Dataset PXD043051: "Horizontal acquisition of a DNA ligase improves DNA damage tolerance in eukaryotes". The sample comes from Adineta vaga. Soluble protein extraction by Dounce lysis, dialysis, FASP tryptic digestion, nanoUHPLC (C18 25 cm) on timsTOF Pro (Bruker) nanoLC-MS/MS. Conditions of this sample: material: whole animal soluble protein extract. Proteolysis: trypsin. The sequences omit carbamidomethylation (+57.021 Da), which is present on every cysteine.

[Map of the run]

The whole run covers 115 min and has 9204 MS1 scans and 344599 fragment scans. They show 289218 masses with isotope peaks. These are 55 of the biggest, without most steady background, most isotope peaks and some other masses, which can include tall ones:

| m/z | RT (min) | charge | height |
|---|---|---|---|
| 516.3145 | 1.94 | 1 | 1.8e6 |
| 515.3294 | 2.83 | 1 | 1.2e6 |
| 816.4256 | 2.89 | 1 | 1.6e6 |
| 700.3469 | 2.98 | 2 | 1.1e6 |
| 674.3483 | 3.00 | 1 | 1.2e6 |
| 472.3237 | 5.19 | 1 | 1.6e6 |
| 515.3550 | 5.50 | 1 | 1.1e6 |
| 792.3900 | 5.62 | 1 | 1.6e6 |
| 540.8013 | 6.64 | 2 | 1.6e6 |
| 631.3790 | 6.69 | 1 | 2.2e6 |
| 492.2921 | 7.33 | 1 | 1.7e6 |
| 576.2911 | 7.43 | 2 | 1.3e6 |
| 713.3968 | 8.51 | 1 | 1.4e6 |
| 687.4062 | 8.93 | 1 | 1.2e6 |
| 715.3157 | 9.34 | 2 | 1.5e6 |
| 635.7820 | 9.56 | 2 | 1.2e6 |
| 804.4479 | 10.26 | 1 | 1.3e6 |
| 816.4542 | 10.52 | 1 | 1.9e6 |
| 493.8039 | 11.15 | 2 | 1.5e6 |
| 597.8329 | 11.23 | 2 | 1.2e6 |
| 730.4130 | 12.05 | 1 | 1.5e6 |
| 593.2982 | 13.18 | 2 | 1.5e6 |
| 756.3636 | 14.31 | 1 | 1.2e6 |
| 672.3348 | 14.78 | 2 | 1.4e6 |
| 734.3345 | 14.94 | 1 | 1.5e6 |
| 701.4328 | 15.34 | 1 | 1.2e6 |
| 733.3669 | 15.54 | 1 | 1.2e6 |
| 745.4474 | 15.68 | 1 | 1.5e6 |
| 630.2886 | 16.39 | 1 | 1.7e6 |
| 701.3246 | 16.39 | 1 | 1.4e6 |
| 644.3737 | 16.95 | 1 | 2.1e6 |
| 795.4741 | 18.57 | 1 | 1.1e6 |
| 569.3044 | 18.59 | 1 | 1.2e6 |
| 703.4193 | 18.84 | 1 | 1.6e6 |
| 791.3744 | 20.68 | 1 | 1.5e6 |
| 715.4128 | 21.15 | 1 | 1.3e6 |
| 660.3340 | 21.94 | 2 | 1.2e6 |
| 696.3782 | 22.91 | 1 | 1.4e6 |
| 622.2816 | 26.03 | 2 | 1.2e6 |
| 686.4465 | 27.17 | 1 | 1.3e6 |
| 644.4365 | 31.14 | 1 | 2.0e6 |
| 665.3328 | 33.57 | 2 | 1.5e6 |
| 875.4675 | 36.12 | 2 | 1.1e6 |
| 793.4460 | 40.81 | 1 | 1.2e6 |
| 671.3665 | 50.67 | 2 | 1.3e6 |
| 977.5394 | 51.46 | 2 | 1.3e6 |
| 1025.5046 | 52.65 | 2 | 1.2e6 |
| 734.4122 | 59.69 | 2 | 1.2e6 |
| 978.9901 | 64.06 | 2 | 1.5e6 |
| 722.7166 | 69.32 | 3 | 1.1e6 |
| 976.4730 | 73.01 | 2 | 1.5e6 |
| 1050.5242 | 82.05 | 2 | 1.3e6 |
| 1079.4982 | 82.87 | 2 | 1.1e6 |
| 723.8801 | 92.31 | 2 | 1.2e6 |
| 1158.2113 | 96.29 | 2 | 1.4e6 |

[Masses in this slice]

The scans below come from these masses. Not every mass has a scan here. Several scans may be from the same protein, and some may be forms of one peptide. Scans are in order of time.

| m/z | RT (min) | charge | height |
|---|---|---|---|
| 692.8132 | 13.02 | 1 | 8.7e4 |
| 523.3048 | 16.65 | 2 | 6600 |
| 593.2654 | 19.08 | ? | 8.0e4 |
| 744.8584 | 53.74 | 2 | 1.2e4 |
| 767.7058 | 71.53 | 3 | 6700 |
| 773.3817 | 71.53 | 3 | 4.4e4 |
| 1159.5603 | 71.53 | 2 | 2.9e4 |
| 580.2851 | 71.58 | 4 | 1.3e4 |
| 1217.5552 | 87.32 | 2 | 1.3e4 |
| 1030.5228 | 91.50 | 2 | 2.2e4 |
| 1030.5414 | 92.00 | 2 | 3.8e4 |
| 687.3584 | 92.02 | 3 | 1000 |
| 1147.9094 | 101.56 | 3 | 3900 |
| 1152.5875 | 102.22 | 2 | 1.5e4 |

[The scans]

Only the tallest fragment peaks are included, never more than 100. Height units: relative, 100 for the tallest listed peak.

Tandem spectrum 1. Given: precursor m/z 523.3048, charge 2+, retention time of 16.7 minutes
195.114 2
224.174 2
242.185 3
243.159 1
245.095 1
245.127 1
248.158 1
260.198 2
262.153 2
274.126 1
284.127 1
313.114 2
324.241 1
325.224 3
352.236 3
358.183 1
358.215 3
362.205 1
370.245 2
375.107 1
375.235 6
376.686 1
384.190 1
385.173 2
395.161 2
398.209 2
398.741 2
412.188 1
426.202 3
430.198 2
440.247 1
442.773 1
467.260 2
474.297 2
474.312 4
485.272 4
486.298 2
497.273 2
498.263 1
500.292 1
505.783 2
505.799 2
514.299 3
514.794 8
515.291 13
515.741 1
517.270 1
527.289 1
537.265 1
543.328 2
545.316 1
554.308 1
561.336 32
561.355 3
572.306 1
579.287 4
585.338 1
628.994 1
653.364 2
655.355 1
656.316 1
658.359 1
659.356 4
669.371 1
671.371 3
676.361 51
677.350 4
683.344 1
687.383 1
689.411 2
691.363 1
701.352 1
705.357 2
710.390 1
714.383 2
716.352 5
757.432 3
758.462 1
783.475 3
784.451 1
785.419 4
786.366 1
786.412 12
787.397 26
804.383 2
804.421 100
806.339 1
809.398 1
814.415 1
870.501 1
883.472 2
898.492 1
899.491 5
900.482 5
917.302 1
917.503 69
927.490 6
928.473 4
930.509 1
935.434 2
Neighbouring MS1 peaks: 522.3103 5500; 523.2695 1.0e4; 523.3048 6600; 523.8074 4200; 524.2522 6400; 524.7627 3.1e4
Shortlist:
#1 KLQDSVLSR, very strong
Protein: a variant or close relative of Golgi phosphoprotein 3 (EDS130_LOCUS17460, A0A814KIH2, Adineta ricciae)
Fragment annotation: 224.174 [b(2)-H2O], 242.185 [b(2)], 245.127 [y(2)-NH3], 262.153 [y(2)], 352.236 [b(3)-H2O], 370.245 [b(3)], 375.235 [y(3)], 467.260 [b(4)-H2O], 474.297 [y(4)], 485.272 [b(4)], 514.299 [parent-H2O++], 514.794 [parent-NH3++], 543.328 [y(5)-H2O], 561.336 [y(5)], 572.306 [b(5)], 653.364 [b(6)-H2O], 658.359 [y(6)-H2O], 671.371 [b(6)], 676.361 [y(6)], 784.451 [b(7)], 786.412 [y(7)-H2O], 787.397 [y(7)-NH3], 804.421 [y(7)], 899.491 [y(8)-H2O], 900.482 [y(8)-NH3], 917.503 [y(8)]

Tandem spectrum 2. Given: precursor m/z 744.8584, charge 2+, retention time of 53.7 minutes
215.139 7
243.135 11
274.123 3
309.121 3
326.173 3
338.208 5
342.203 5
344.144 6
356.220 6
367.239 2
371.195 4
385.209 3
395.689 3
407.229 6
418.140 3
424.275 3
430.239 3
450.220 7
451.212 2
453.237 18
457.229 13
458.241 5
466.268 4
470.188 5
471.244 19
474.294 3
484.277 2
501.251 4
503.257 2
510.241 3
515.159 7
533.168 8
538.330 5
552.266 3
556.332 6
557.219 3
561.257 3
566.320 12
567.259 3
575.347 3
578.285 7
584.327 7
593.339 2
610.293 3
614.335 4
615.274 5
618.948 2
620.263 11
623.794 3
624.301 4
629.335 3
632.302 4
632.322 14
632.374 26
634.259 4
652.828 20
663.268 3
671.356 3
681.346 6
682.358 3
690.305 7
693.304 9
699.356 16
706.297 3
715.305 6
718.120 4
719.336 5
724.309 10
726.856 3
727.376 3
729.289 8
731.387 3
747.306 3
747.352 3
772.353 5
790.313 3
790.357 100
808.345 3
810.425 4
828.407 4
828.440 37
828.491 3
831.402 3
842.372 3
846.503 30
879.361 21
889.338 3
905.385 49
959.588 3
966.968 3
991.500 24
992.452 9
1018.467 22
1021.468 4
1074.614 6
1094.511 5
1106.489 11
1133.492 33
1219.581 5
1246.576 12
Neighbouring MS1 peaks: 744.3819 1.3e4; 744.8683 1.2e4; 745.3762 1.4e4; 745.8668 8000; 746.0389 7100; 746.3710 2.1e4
Shortlist:
#1 ELLDLDPDQESSK, very strong
Protein: Golgi phosphoprotein 3 (EDS130_LOCUS17460, A0A814KIH2, Adineta ricciae)
Fragment annotation: 215.139 [a(2)], 243.135 [b(2)], 326.173 [internal LDP], 338.208 [b(3)-H2O], 342.203 [internal LLD], 344.144 [internal DLD], 356.220 [b(3)], 395.689 [y(7)++], 450.220 [y(4)], 453.237 [b(4)-H2O], 457.229 [internal LDLD], 470.188 [internal PDQE], 471.244 [b(4)], 556.332 [a(5)], 557.219 [internal PDQES], 561.257 [y(5)-NH3], 566.320 [b(5)-H2O], 567.259 [y(10)++], 578.285 [y(5)], 584.327 [b(5)], 615.274 [y(11)-NH3++], 623.794 [y(11)++], 624.301 [y(11)++ isotope], 671.356 [a(6)], 681.346 [b(6)-H2O], 693.304 [y(6)], 699.356 [b(6)], 772.353 [y(7)-H2O], 790.357 [y(7)], 905.385 [y(8)], 1018.467 [y(9)], 1021.468 [b(9)-H2O], 1133.492 [y(10)], 1246.576 [y(11)]

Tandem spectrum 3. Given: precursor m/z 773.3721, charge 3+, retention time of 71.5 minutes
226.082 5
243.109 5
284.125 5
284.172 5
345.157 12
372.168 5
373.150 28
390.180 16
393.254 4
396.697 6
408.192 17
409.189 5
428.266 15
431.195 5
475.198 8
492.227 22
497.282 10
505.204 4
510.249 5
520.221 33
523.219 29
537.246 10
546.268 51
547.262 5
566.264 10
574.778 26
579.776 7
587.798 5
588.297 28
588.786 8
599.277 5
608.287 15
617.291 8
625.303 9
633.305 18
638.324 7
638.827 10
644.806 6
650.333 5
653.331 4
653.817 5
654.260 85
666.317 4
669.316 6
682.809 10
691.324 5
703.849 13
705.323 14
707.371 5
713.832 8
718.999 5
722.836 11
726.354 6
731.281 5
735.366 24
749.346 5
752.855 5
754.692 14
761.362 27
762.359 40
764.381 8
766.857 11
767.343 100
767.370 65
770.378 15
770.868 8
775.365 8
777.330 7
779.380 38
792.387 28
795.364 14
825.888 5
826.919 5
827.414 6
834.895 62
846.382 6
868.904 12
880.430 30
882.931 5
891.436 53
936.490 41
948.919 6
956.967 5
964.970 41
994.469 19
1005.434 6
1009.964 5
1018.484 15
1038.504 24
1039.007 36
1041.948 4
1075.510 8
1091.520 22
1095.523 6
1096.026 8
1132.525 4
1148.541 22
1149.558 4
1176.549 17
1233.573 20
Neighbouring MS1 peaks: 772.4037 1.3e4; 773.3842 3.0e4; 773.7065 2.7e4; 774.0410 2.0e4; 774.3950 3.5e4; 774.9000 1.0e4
Shortlist:
#1 QNFFLFDMTTHPLNDNVHK, very strong
Protein: Golgi phosphoprotein 3 (EDS130_LOCUS17460, A0A814KIH2, Adineta ricciae)
Fragment annotation: 226.082 [b(2)-NH3], 243.109 [b(2)], 284.172 [y(2)], 372.168 [b(3)-H2O], 373.150 [b(3)-NH3], 390.180 [b(3)], 409.189 [internal NFF], 497.282 [y(4)], 520.221 [b(4)-NH3], 537.246 [b(4)], 587.798 [y(10)++], 633.305 [b(5)-NH3], 638.324 [y(11)++], 638.827 [y(11)++ isotope], 650.333 [b(5)], 682.809 [b(11)-H2O++], 703.849 [y(12)++], 726.354 [y(6)], 752.855 [y(13)-NH3++], 761.362 [y(13)++], 767.370 [parent-H2O+++], 779.380 [b(6)-H2O], 825.888 [y(14)-H2O++], 834.895 [y(14)++], 882.931 [y(15)-NH3++], 891.436 [y(15)++], 936.490 [y(8)], 964.970 [y(16)++], 1038.504 [y(17)++], 1039.007 [y(17)++ isotope], 1095.523 [y(18)++], 1096.026 [y(18)++ isotope]

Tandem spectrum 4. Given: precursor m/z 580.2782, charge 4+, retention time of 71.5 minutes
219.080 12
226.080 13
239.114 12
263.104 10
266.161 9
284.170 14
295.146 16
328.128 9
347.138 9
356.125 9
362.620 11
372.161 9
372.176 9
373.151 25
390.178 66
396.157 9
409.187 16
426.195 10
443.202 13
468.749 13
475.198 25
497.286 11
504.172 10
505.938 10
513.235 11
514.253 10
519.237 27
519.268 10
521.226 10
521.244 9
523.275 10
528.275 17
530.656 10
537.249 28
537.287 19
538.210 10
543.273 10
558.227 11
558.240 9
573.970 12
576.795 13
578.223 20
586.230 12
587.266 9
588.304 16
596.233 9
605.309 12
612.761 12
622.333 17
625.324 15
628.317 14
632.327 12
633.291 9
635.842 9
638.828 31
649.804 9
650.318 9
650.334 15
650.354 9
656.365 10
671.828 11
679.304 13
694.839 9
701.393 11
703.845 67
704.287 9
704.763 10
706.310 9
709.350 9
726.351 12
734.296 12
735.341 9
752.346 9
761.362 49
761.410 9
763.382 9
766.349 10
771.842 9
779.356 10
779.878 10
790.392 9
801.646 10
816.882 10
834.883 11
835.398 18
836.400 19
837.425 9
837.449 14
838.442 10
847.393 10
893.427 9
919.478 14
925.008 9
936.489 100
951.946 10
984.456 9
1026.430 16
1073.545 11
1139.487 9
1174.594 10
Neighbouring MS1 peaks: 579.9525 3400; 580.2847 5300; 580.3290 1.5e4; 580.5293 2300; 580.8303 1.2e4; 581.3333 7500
The same neutral mass as scan 3, at another charge and at about the same time. The peaks in common include that scan's b(5), y(2), y(4), y(6), y(8), y(12)++, y(13)++ and y(14)++.
Shortlist:
#1 QNFFLFDMTTHPLNDNVHK, very strong
Protein: Golgi phosphoprotein 3 (EDS130_LOCUS17460, A0A814KIH2, Adineta ricciae)
Fragment annotation: 226.080 [b(2)-NH3], 239.114 [internal TH], 263.104 [internal FD], 266.161 [y(2)-H2O], 284.170 [y(2)], 295.146 [internal FF], 372.161 [b(3)-H2O], 373.151 [b(3)-NH3], 390.178 [b(3)], 409.187 [internal NFF], 468.749 [y(8)++], 497.286 [y(4)], 519.237 [b(4)-H2O], 528.275 [y(9)-H2O++], 537.249 [b(4)], 537.287 [y(9)++], 622.333 [a(5)], 632.327 [b(5)-H2O], 633.291 [b(5)-NH3], 650.334 [b(5)], 694.839 [y(12)-H2O++], 703.845 [y(12)++], 726.351 [y(6)], 752.346 [y(13)-H2O++], 761.362 [y(13)++], 834.883 [y(14)++], 919.478 [y(8)-NH3], 936.489 [y(8)], 1026.430 [b(8)-NH3], 1073.545 [y(9)], 1174.594 [y(10)]

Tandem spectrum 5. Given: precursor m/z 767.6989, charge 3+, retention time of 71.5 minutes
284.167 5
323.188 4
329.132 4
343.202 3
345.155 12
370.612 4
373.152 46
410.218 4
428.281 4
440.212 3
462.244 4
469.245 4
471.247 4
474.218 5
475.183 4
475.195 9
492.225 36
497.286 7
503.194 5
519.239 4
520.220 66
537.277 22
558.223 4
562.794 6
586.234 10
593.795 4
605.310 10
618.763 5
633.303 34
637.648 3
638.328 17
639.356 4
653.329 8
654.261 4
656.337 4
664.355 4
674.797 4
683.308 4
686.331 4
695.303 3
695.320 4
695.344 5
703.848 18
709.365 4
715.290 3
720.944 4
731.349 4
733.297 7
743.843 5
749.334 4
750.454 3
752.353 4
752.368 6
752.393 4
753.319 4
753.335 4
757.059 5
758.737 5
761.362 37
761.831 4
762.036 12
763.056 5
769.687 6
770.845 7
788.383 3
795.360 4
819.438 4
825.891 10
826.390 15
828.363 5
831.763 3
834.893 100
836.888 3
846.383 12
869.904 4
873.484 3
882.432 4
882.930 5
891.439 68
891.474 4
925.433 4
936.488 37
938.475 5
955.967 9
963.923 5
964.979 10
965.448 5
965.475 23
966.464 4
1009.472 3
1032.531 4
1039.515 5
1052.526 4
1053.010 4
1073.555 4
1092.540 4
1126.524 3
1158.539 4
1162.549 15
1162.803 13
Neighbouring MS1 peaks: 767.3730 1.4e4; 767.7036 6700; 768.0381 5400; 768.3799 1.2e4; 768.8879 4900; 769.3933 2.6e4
Relative to scan 4, this peptide measures about 17.01 Da lighter. Recurring here: scan 4's y(2), y(4), y(8), y(9), y(9)++, y(12)++, y(13)++ and y(14)++.
Shortlist:
#1 [Gln->pyro-Glu]-QNFFLFDMTTHPLNDNVHK, very strong
Protein: Golgi phosphoprotein 3 (EDS130_LOCUS17460, A0A814KIH2, Adineta ricciae)
Fragment annotation: 284.167 [y(2)], 345.155 [a(3)], 373.152 [b(3)], 440.212 [internal PLND], 462.244 [internal HPLN], 492.225 [a(4)], 497.286 [y(4)], 503.194 [b(4)-NH3], 520.220 [b(4)], 537.277 [y(9)++], 605.310 [a(5)], 633.303 [b(5)], 638.328 [y(11)++], 653.329 [internal PLNDNV], 674.797 [b(11)-NH3++], 683.308 [b(11)++], 695.344 [y(12)-NH3++], 703.848 [y(12)++], 752.353 [y(13)-H2O++], 761.362 [y(13)++], 762.036 [parent-NH3+++], 788.383 [b(13)++], 825.891 [y(14)-H2O++], 826.390 [y(14)-NH3++], 834.893 [y(14)++], 836.888 [b(14)-NH3++], 882.432 [y(15)-H2O++], 882.930 [y(15)-NH3++], 891.439 [y(15)++], 936.488 [y(8)], 955.967 [y(16)-H2O++], 964.979 [y(16)++], 965.475 [y(16)++ isotope], 1009.472 [b(17)++], 1073.555 [y(9)]

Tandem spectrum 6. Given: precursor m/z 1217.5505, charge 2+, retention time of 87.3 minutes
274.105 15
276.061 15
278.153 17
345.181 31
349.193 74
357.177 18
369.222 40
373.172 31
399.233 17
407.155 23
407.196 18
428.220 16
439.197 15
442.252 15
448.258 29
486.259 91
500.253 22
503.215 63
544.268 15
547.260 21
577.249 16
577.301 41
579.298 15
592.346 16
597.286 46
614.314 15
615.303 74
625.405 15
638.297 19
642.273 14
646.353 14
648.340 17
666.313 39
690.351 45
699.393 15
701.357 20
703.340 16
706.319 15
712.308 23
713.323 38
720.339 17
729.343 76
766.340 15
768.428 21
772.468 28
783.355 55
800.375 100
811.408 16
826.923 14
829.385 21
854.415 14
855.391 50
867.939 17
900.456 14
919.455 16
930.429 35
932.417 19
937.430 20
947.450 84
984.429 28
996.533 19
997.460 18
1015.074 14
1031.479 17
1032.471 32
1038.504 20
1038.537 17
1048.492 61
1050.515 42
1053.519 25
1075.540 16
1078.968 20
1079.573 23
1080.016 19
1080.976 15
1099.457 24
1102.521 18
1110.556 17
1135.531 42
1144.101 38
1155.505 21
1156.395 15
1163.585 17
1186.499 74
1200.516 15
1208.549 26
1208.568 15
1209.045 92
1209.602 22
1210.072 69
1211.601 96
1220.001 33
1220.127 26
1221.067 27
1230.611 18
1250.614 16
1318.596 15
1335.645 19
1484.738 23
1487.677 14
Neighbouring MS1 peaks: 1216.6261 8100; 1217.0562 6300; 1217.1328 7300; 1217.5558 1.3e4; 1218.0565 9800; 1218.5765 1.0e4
Shortlist:
#1 ASDVLENAFTSLSDEDYEVAMK, very strong
Protein: Golgi phosphoprotein 3 (EDS130_LOCUS17460, A0A814KIH2, Adineta ricciae)
Fragment annotation: 274.105 [b(3)], 278.153 [y(2)], 349.193 [y(3)], 357.177 [internal LEN], 373.172 [b(4)], 407.196 [internal AFTS], 448.258 [y(4)], 486.259 [b(5)], 577.301 [y(5)], 597.286 [b(6)-H2O], 615.303 [b(6)], 712.308 [b(7)-NH3], 729.343 [b(7)], 783.355 [b(8)-NH3], 800.375 [b(8)], 855.391 [y(7)], 919.455 [a(9)], 930.429 [b(9)-NH3], 947.450 [b(9)], 984.429 [y(8)], 1031.479 [y(18)++], 1048.492 [b(10)], 1099.457 [y(9)], 1135.531 [b(11)], 1186.499 [y(10)], 1208.549 [parent-H2O++], 1209.045 [parent-NH3++], 1230.611 [b(12)-H2O], 1318.596 [b(13)-NH3], 1335.645 [b(13)], 1487.677 [y(13)]

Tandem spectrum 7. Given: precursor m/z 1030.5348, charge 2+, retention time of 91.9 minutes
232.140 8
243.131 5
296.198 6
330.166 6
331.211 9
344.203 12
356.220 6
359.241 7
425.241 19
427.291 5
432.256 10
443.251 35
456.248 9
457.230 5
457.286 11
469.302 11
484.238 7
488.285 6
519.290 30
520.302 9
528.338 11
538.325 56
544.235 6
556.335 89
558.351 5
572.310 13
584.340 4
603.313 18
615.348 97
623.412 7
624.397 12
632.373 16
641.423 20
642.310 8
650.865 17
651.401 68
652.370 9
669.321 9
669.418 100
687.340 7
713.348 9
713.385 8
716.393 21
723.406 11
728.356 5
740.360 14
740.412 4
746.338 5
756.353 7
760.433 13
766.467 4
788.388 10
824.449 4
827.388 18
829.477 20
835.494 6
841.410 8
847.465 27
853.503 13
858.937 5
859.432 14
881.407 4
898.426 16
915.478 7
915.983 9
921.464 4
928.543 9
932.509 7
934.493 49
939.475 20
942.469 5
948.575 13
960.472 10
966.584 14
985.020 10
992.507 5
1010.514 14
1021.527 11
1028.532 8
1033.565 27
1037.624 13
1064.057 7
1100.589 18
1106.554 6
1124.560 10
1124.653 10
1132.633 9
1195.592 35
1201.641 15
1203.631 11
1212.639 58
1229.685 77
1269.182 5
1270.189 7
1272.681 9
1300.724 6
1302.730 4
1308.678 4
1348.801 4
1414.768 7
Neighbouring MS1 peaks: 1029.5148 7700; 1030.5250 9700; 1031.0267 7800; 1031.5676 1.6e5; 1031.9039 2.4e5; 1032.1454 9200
Shortlist:
#1 VMLLDDTATGDVLLDEALR, very strong
Protein: Golgi phosphoprotein 3 (EDS130_LOCUS17460, A0A814KIH2, Adineta ricciae)
Fragment annotation: 344.203 [b(3)], 359.241 [y(3)], 457.286 [b(4)], 488.285 [y(4)], 572.310 [b(5)], 603.313 [y(5)], 669.321 [b(6)-H2O], 687.340 [b(6)], 716.393 [y(6)], 788.388 [b(7)], 829.477 [y(7)], 841.410 [b(8)-H2O], 858.937 [y(16)++], 859.432 [b(8)], 915.478 [y(17)++], 915.983 [y(17)++ isotope], 928.543 [y(8)], 942.469 [b(9)-H2O], 960.472 [b(9)], 1021.527 [parent-H2O++], 1100.589 [y(10)], 1201.641 [y(11)], 1272.681 [y(12)]

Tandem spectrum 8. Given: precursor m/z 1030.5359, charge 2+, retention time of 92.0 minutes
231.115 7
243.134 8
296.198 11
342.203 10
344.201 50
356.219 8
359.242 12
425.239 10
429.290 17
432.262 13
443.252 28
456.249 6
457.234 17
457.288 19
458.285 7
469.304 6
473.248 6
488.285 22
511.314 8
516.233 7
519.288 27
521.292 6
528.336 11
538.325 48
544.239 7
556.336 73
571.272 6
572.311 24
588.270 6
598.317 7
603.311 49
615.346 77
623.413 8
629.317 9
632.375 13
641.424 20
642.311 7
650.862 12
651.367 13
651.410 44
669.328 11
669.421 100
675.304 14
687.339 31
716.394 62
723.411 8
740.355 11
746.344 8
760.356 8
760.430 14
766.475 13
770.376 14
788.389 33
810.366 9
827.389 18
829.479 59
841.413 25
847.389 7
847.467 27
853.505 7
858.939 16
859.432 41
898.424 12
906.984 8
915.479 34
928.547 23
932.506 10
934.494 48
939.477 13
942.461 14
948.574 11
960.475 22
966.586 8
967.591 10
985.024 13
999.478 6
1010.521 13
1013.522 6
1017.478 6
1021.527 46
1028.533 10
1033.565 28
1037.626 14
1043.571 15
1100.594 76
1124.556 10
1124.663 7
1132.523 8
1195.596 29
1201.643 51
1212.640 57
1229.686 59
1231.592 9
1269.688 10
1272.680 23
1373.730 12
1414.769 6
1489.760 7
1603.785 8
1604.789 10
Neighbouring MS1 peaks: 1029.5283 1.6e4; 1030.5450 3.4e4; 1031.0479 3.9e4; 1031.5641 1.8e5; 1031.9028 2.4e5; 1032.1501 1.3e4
Same precursor as scan 7 and at about the same time. Recurring here: scan 7's y(6), y(7), y(8), y(10), y(11), y(12), y(16)++ and y(17)++.
Shortlist:
#1 VMLLDDTATGDVLLDEALR, very strong
Protein: Golgi phosphoprotein 3 (EDS130_LOCUS17460, A0A814KIH2, Adineta ricciae)
Fragment annotation: 231.115 [b(2)], 342.203 [internal LLD], 344.201 [b(3)], 359.242 [y(3)], 429.290 [a(4)], 457.234 [internal LLDD], 457.288 [b(4)], 488.285 [y(4)], 572.311 [b(5)], 603.311 [y(5)], 669.328 [b(6)-H2O], 687.339 [b(6)], 716.394 [y(6)], 770.376 [b(7)-H2O], 788.389 [b(7)], 829.479 [y(7)], 841.413 [b(8)-H2O], 858.939 [y(16)++], 859.432 [b(8)], 915.479 [y(17)++], 928.547 [y(8)], 942.461 [b(9)-H2O], 960.475 [b(9)], 999.478 [b(10)-H2O], 1021.527 [parent-H2O++], 1043.571 [y(9)], 1100.594 [y(10)], 1132.523 [b(11)], 1201.643 [y(11)], 1231.592 [b(12)], 1272.680 [y(12)], 1373.730 [y(13)], 1603.785 [y(15)], 1604.789 [y(15) isotope]

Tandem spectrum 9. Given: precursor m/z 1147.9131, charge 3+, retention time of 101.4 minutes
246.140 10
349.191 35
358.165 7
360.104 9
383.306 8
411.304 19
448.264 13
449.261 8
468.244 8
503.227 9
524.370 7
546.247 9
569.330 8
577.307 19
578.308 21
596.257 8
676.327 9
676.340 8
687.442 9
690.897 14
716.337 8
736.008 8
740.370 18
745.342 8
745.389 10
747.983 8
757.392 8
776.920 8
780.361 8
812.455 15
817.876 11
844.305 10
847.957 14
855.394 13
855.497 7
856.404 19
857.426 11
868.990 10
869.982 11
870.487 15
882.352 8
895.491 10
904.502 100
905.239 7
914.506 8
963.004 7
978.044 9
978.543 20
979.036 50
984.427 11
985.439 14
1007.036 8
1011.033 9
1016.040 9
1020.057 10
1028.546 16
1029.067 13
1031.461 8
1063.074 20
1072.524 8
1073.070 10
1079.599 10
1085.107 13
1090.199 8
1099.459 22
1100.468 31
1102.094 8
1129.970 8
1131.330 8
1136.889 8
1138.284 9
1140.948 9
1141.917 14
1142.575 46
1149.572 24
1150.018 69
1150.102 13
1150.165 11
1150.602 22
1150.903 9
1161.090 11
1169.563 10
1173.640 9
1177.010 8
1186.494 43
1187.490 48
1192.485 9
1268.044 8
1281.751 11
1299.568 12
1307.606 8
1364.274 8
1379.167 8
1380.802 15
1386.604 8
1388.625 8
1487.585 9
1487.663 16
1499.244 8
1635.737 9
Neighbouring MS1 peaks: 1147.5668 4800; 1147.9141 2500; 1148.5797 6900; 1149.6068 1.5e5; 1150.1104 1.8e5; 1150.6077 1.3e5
Against scan 6, this peptide measures about 1007.63 Da heavier. Shared peaks include that scan's y(4), y(5), y(7), y(8), y(9), y(10), y(13) and y(18)++. Moved by the same mass: that scan's b(4) to 1380.802 (b(13) here).
Shortlist:
#1 ILALIYLAHASDVLENAFTSLSDEDYEVAMK, very strong
Protein: Golgi phosphoprotein 3 (EDS130_LOCUS17460, A0A814KIH2, Adineta ricciae)
Fragment annotation: 349.191 [y(3)], 360.104 [internal DED], 411.304 [b(4)], 448.264 [y(4)], 524.370 [b(5)], 577.307 [y(5)], 687.442 [b(6)], 690.897 [b(13)++], 740.370 [y(6)], 817.876 [y(14)++], 855.394 [y(7)], 868.990 [b(16)++], 895.491 [b(17)-H2O++], 904.502 [b(17)++], 978.044 [b(18)++], 978.543 [b(18)++ isotope], 984.427 [y(8)], 985.439 [y(8) isotope], 1020.057 [b(19)-NH3++], 1028.546 [b(19)++], 1031.461 [y(18)++], 1063.074 [b(20)-H2O++], 1072.524 [y(29)+++], 1099.459 [y(9)], 1141.917 [parent-H2O+++], 1186.494 [y(10)], 1187.490 [y(10) isotope], 1299.568 [y(11)], 1380.802 [b(13)], 1386.604 [y(12)], 1487.663 [y(13)]

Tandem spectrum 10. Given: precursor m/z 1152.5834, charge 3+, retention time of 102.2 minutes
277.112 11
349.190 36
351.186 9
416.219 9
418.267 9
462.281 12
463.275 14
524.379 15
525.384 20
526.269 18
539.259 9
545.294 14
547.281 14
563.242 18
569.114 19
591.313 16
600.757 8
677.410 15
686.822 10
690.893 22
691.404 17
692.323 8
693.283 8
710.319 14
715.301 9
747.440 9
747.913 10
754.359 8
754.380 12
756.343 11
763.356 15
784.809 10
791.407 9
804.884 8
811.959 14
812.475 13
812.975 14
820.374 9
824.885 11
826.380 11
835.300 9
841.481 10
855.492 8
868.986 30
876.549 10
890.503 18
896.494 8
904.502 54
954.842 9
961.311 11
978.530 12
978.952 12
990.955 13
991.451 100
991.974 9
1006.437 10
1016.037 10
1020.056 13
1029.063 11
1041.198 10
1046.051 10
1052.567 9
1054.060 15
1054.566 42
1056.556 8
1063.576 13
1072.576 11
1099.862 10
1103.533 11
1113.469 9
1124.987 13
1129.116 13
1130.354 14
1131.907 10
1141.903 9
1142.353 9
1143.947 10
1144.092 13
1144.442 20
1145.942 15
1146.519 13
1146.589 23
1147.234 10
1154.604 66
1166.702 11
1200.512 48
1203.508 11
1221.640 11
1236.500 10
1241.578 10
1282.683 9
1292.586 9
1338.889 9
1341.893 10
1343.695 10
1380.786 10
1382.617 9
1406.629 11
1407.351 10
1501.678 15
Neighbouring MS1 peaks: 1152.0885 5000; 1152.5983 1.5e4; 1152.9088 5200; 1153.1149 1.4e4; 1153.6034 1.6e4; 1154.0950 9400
Shortlist:
#1 ILALIYLAHASDVLENAFTSLSDEDYE[Methyl]VAMK, very weak
Protein: Golgi phosphoprotein 3 (EDS130_LOCUS17460, A0A814KIH2, Adineta ricciae), if the peptide is right
Fragment annotation: 349.190 [y(3)], 524.379 [b(5)], 591.313 [y(5)], 600.757 [y(10)++], 690.893 [b(13)++], 747.440 [b(14)++], 754.380 [y(6)], 811.959 [b(15)++], 824.885 [y(14)++], 868.986 [b(16)++], 904.502 [b(17)++], 1020.056 [b(19)-NH3++], 1063.576 [b(20)-NH3++], 1113.469 [y(9)], 1146.589 [parent-H2O+++], 1166.702 [b(11)], 1200.512 [y(10)], 1380.786 [b(13)], 1382.617 [y(12)-H2O], 1501.678 [y(13)]

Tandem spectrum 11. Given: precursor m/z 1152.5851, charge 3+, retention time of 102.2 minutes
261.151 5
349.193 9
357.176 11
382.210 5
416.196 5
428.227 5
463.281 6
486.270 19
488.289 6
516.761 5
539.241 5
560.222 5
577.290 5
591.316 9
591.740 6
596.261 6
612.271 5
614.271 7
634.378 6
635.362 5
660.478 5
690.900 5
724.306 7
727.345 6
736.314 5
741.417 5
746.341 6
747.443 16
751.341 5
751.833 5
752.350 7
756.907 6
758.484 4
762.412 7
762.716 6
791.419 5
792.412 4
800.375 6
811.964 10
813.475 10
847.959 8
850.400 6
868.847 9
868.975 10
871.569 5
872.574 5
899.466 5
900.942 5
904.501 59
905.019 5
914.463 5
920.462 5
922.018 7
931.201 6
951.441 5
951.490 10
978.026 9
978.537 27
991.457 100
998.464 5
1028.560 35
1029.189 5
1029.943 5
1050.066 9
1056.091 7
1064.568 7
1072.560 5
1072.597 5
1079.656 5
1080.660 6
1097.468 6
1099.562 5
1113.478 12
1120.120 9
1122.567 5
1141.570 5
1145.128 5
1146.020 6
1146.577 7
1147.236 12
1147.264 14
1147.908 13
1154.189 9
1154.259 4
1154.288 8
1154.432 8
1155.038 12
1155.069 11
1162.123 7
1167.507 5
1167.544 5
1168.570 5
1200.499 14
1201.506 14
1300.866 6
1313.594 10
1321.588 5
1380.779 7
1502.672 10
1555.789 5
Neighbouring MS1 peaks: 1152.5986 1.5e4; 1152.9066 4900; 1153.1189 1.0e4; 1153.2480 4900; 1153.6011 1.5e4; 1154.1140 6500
Relative to scan 9, the neutral mass is about 14.02 Da heavier. Recurring here: that scan's b(13), b(13)++, b(16)++, b(17)++, b(18)++, b(19)++ and y(3). Shifted by that mass: scan 9's y(5) to 591.316, y(8) to 998.464, y(9) to 1113.478, y(10) to 1200.499, y(11) to 1313.594.
Shortlist:
#1 ILALIYLAHASDVLENAFTSLSDEDYE[Methyl]VAMK, moderate
#2 ILALIYLAHASDVLENAFTSLSDED[Methyl]YEVAMK, very weak
#3 ILALIYLAHASDVLENAFTSLSDE[Methyl]DYEVAMK, very weak
Protein: Golgi phosphoprotein 3 (EDS130_LOCUS17460, A0A814KIH2, Adineta ricciae)
Fragment annotation (first sequence): 349.193 [y(3)], 357.176 [internal LEN], 591.316 [y(5)], 690.900 [b(13)++], 747.443 [b(14)++], 751.341 [y(13)++], 811.964 [b(15)++], 868.975 [b(16)++], 871.569 [b(8)], 872.574 [b(8) isotope], 904.501 [b(17)++], 978.026 [b(18)++], 998.464 [y(8)], 1028.560 [b(19)++], 1079.656 [b(10)], 1080.660 [b(10) isotope], 1113.478 [y(9)], 1120.120 [b(21)-NH3++], 1146.577 [parent-H2O+++], 1200.499 [y(10)], 1201.506 [y(10) isotope], 1313.594 [y(11)], 1380.779 [b(13)]

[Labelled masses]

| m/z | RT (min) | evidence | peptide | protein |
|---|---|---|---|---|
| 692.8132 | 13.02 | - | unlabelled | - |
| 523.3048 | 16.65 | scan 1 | KLQDSVLSR | a variant or close relative of Golgi phosphoprotein 3 (A0A814KIH2) |
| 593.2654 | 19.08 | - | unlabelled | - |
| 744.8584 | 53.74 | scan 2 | ELLDLDPDQESSK | Golgi phosphoprotein 3 (A0A814KIH2) |
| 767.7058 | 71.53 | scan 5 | [Gln->pyro-Glu]-QNFFLFDMTTHPLNDNVHK | Golgi phosphoprotein 3 (A0A814KIH2) |
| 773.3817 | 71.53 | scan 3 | QNFFLFDMTTHPLNDNVHK | Golgi phosphoprotein 3 (A0A814KIH2) |
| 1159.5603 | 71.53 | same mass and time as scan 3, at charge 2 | QNFFLFDMTTHPLNDNVHK | Golgi phosphoprotein 3 (A0A814KIH2) |
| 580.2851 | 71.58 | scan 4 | QNFFLFDMTTHPLNDNVHK | Golgi phosphoprotein 3 (A0A814KIH2) |
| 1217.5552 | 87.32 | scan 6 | ASDVLENAFTSLSDEDYEVAMK | Golgi phosphoprotein 3 (A0A814KIH2) |
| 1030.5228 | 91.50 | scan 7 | VMLLDDTATGDVLLDEALR | Golgi phosphoprotein 3 (A0A814KIH2) |
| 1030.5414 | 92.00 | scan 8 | VMLLDDTATGDVLLDEALR | Golgi phosphoprotein 3 (A0A814KIH2) |
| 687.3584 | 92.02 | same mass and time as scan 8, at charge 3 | VMLLDDTATGDVLLDEALR | Golgi phosphoprotein 3 (A0A814KIH2) |
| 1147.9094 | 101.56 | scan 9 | ILALIYLAHASDVLENAFTSLSDEDYEVAMK | Golgi phosphoprotein 3 (A0A814KIH2) |
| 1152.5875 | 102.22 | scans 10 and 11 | ILALIYLAHASDVLENAFTSLSDEDYE[Methyl]VAMK (site uncertain) | Golgi phosphoprotein 3 (A0A814KIH2) |

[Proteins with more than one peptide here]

- Scans 1, 2, 3, 4, 5, 6, 7, 8, 9 and 11: 6 peptides of Golgi phosphoprotein 3 (EDS130_LOCUS17460, A0A814KIH2, Adineta ricciae) or of its close relatives. Scan 10 may belong here too.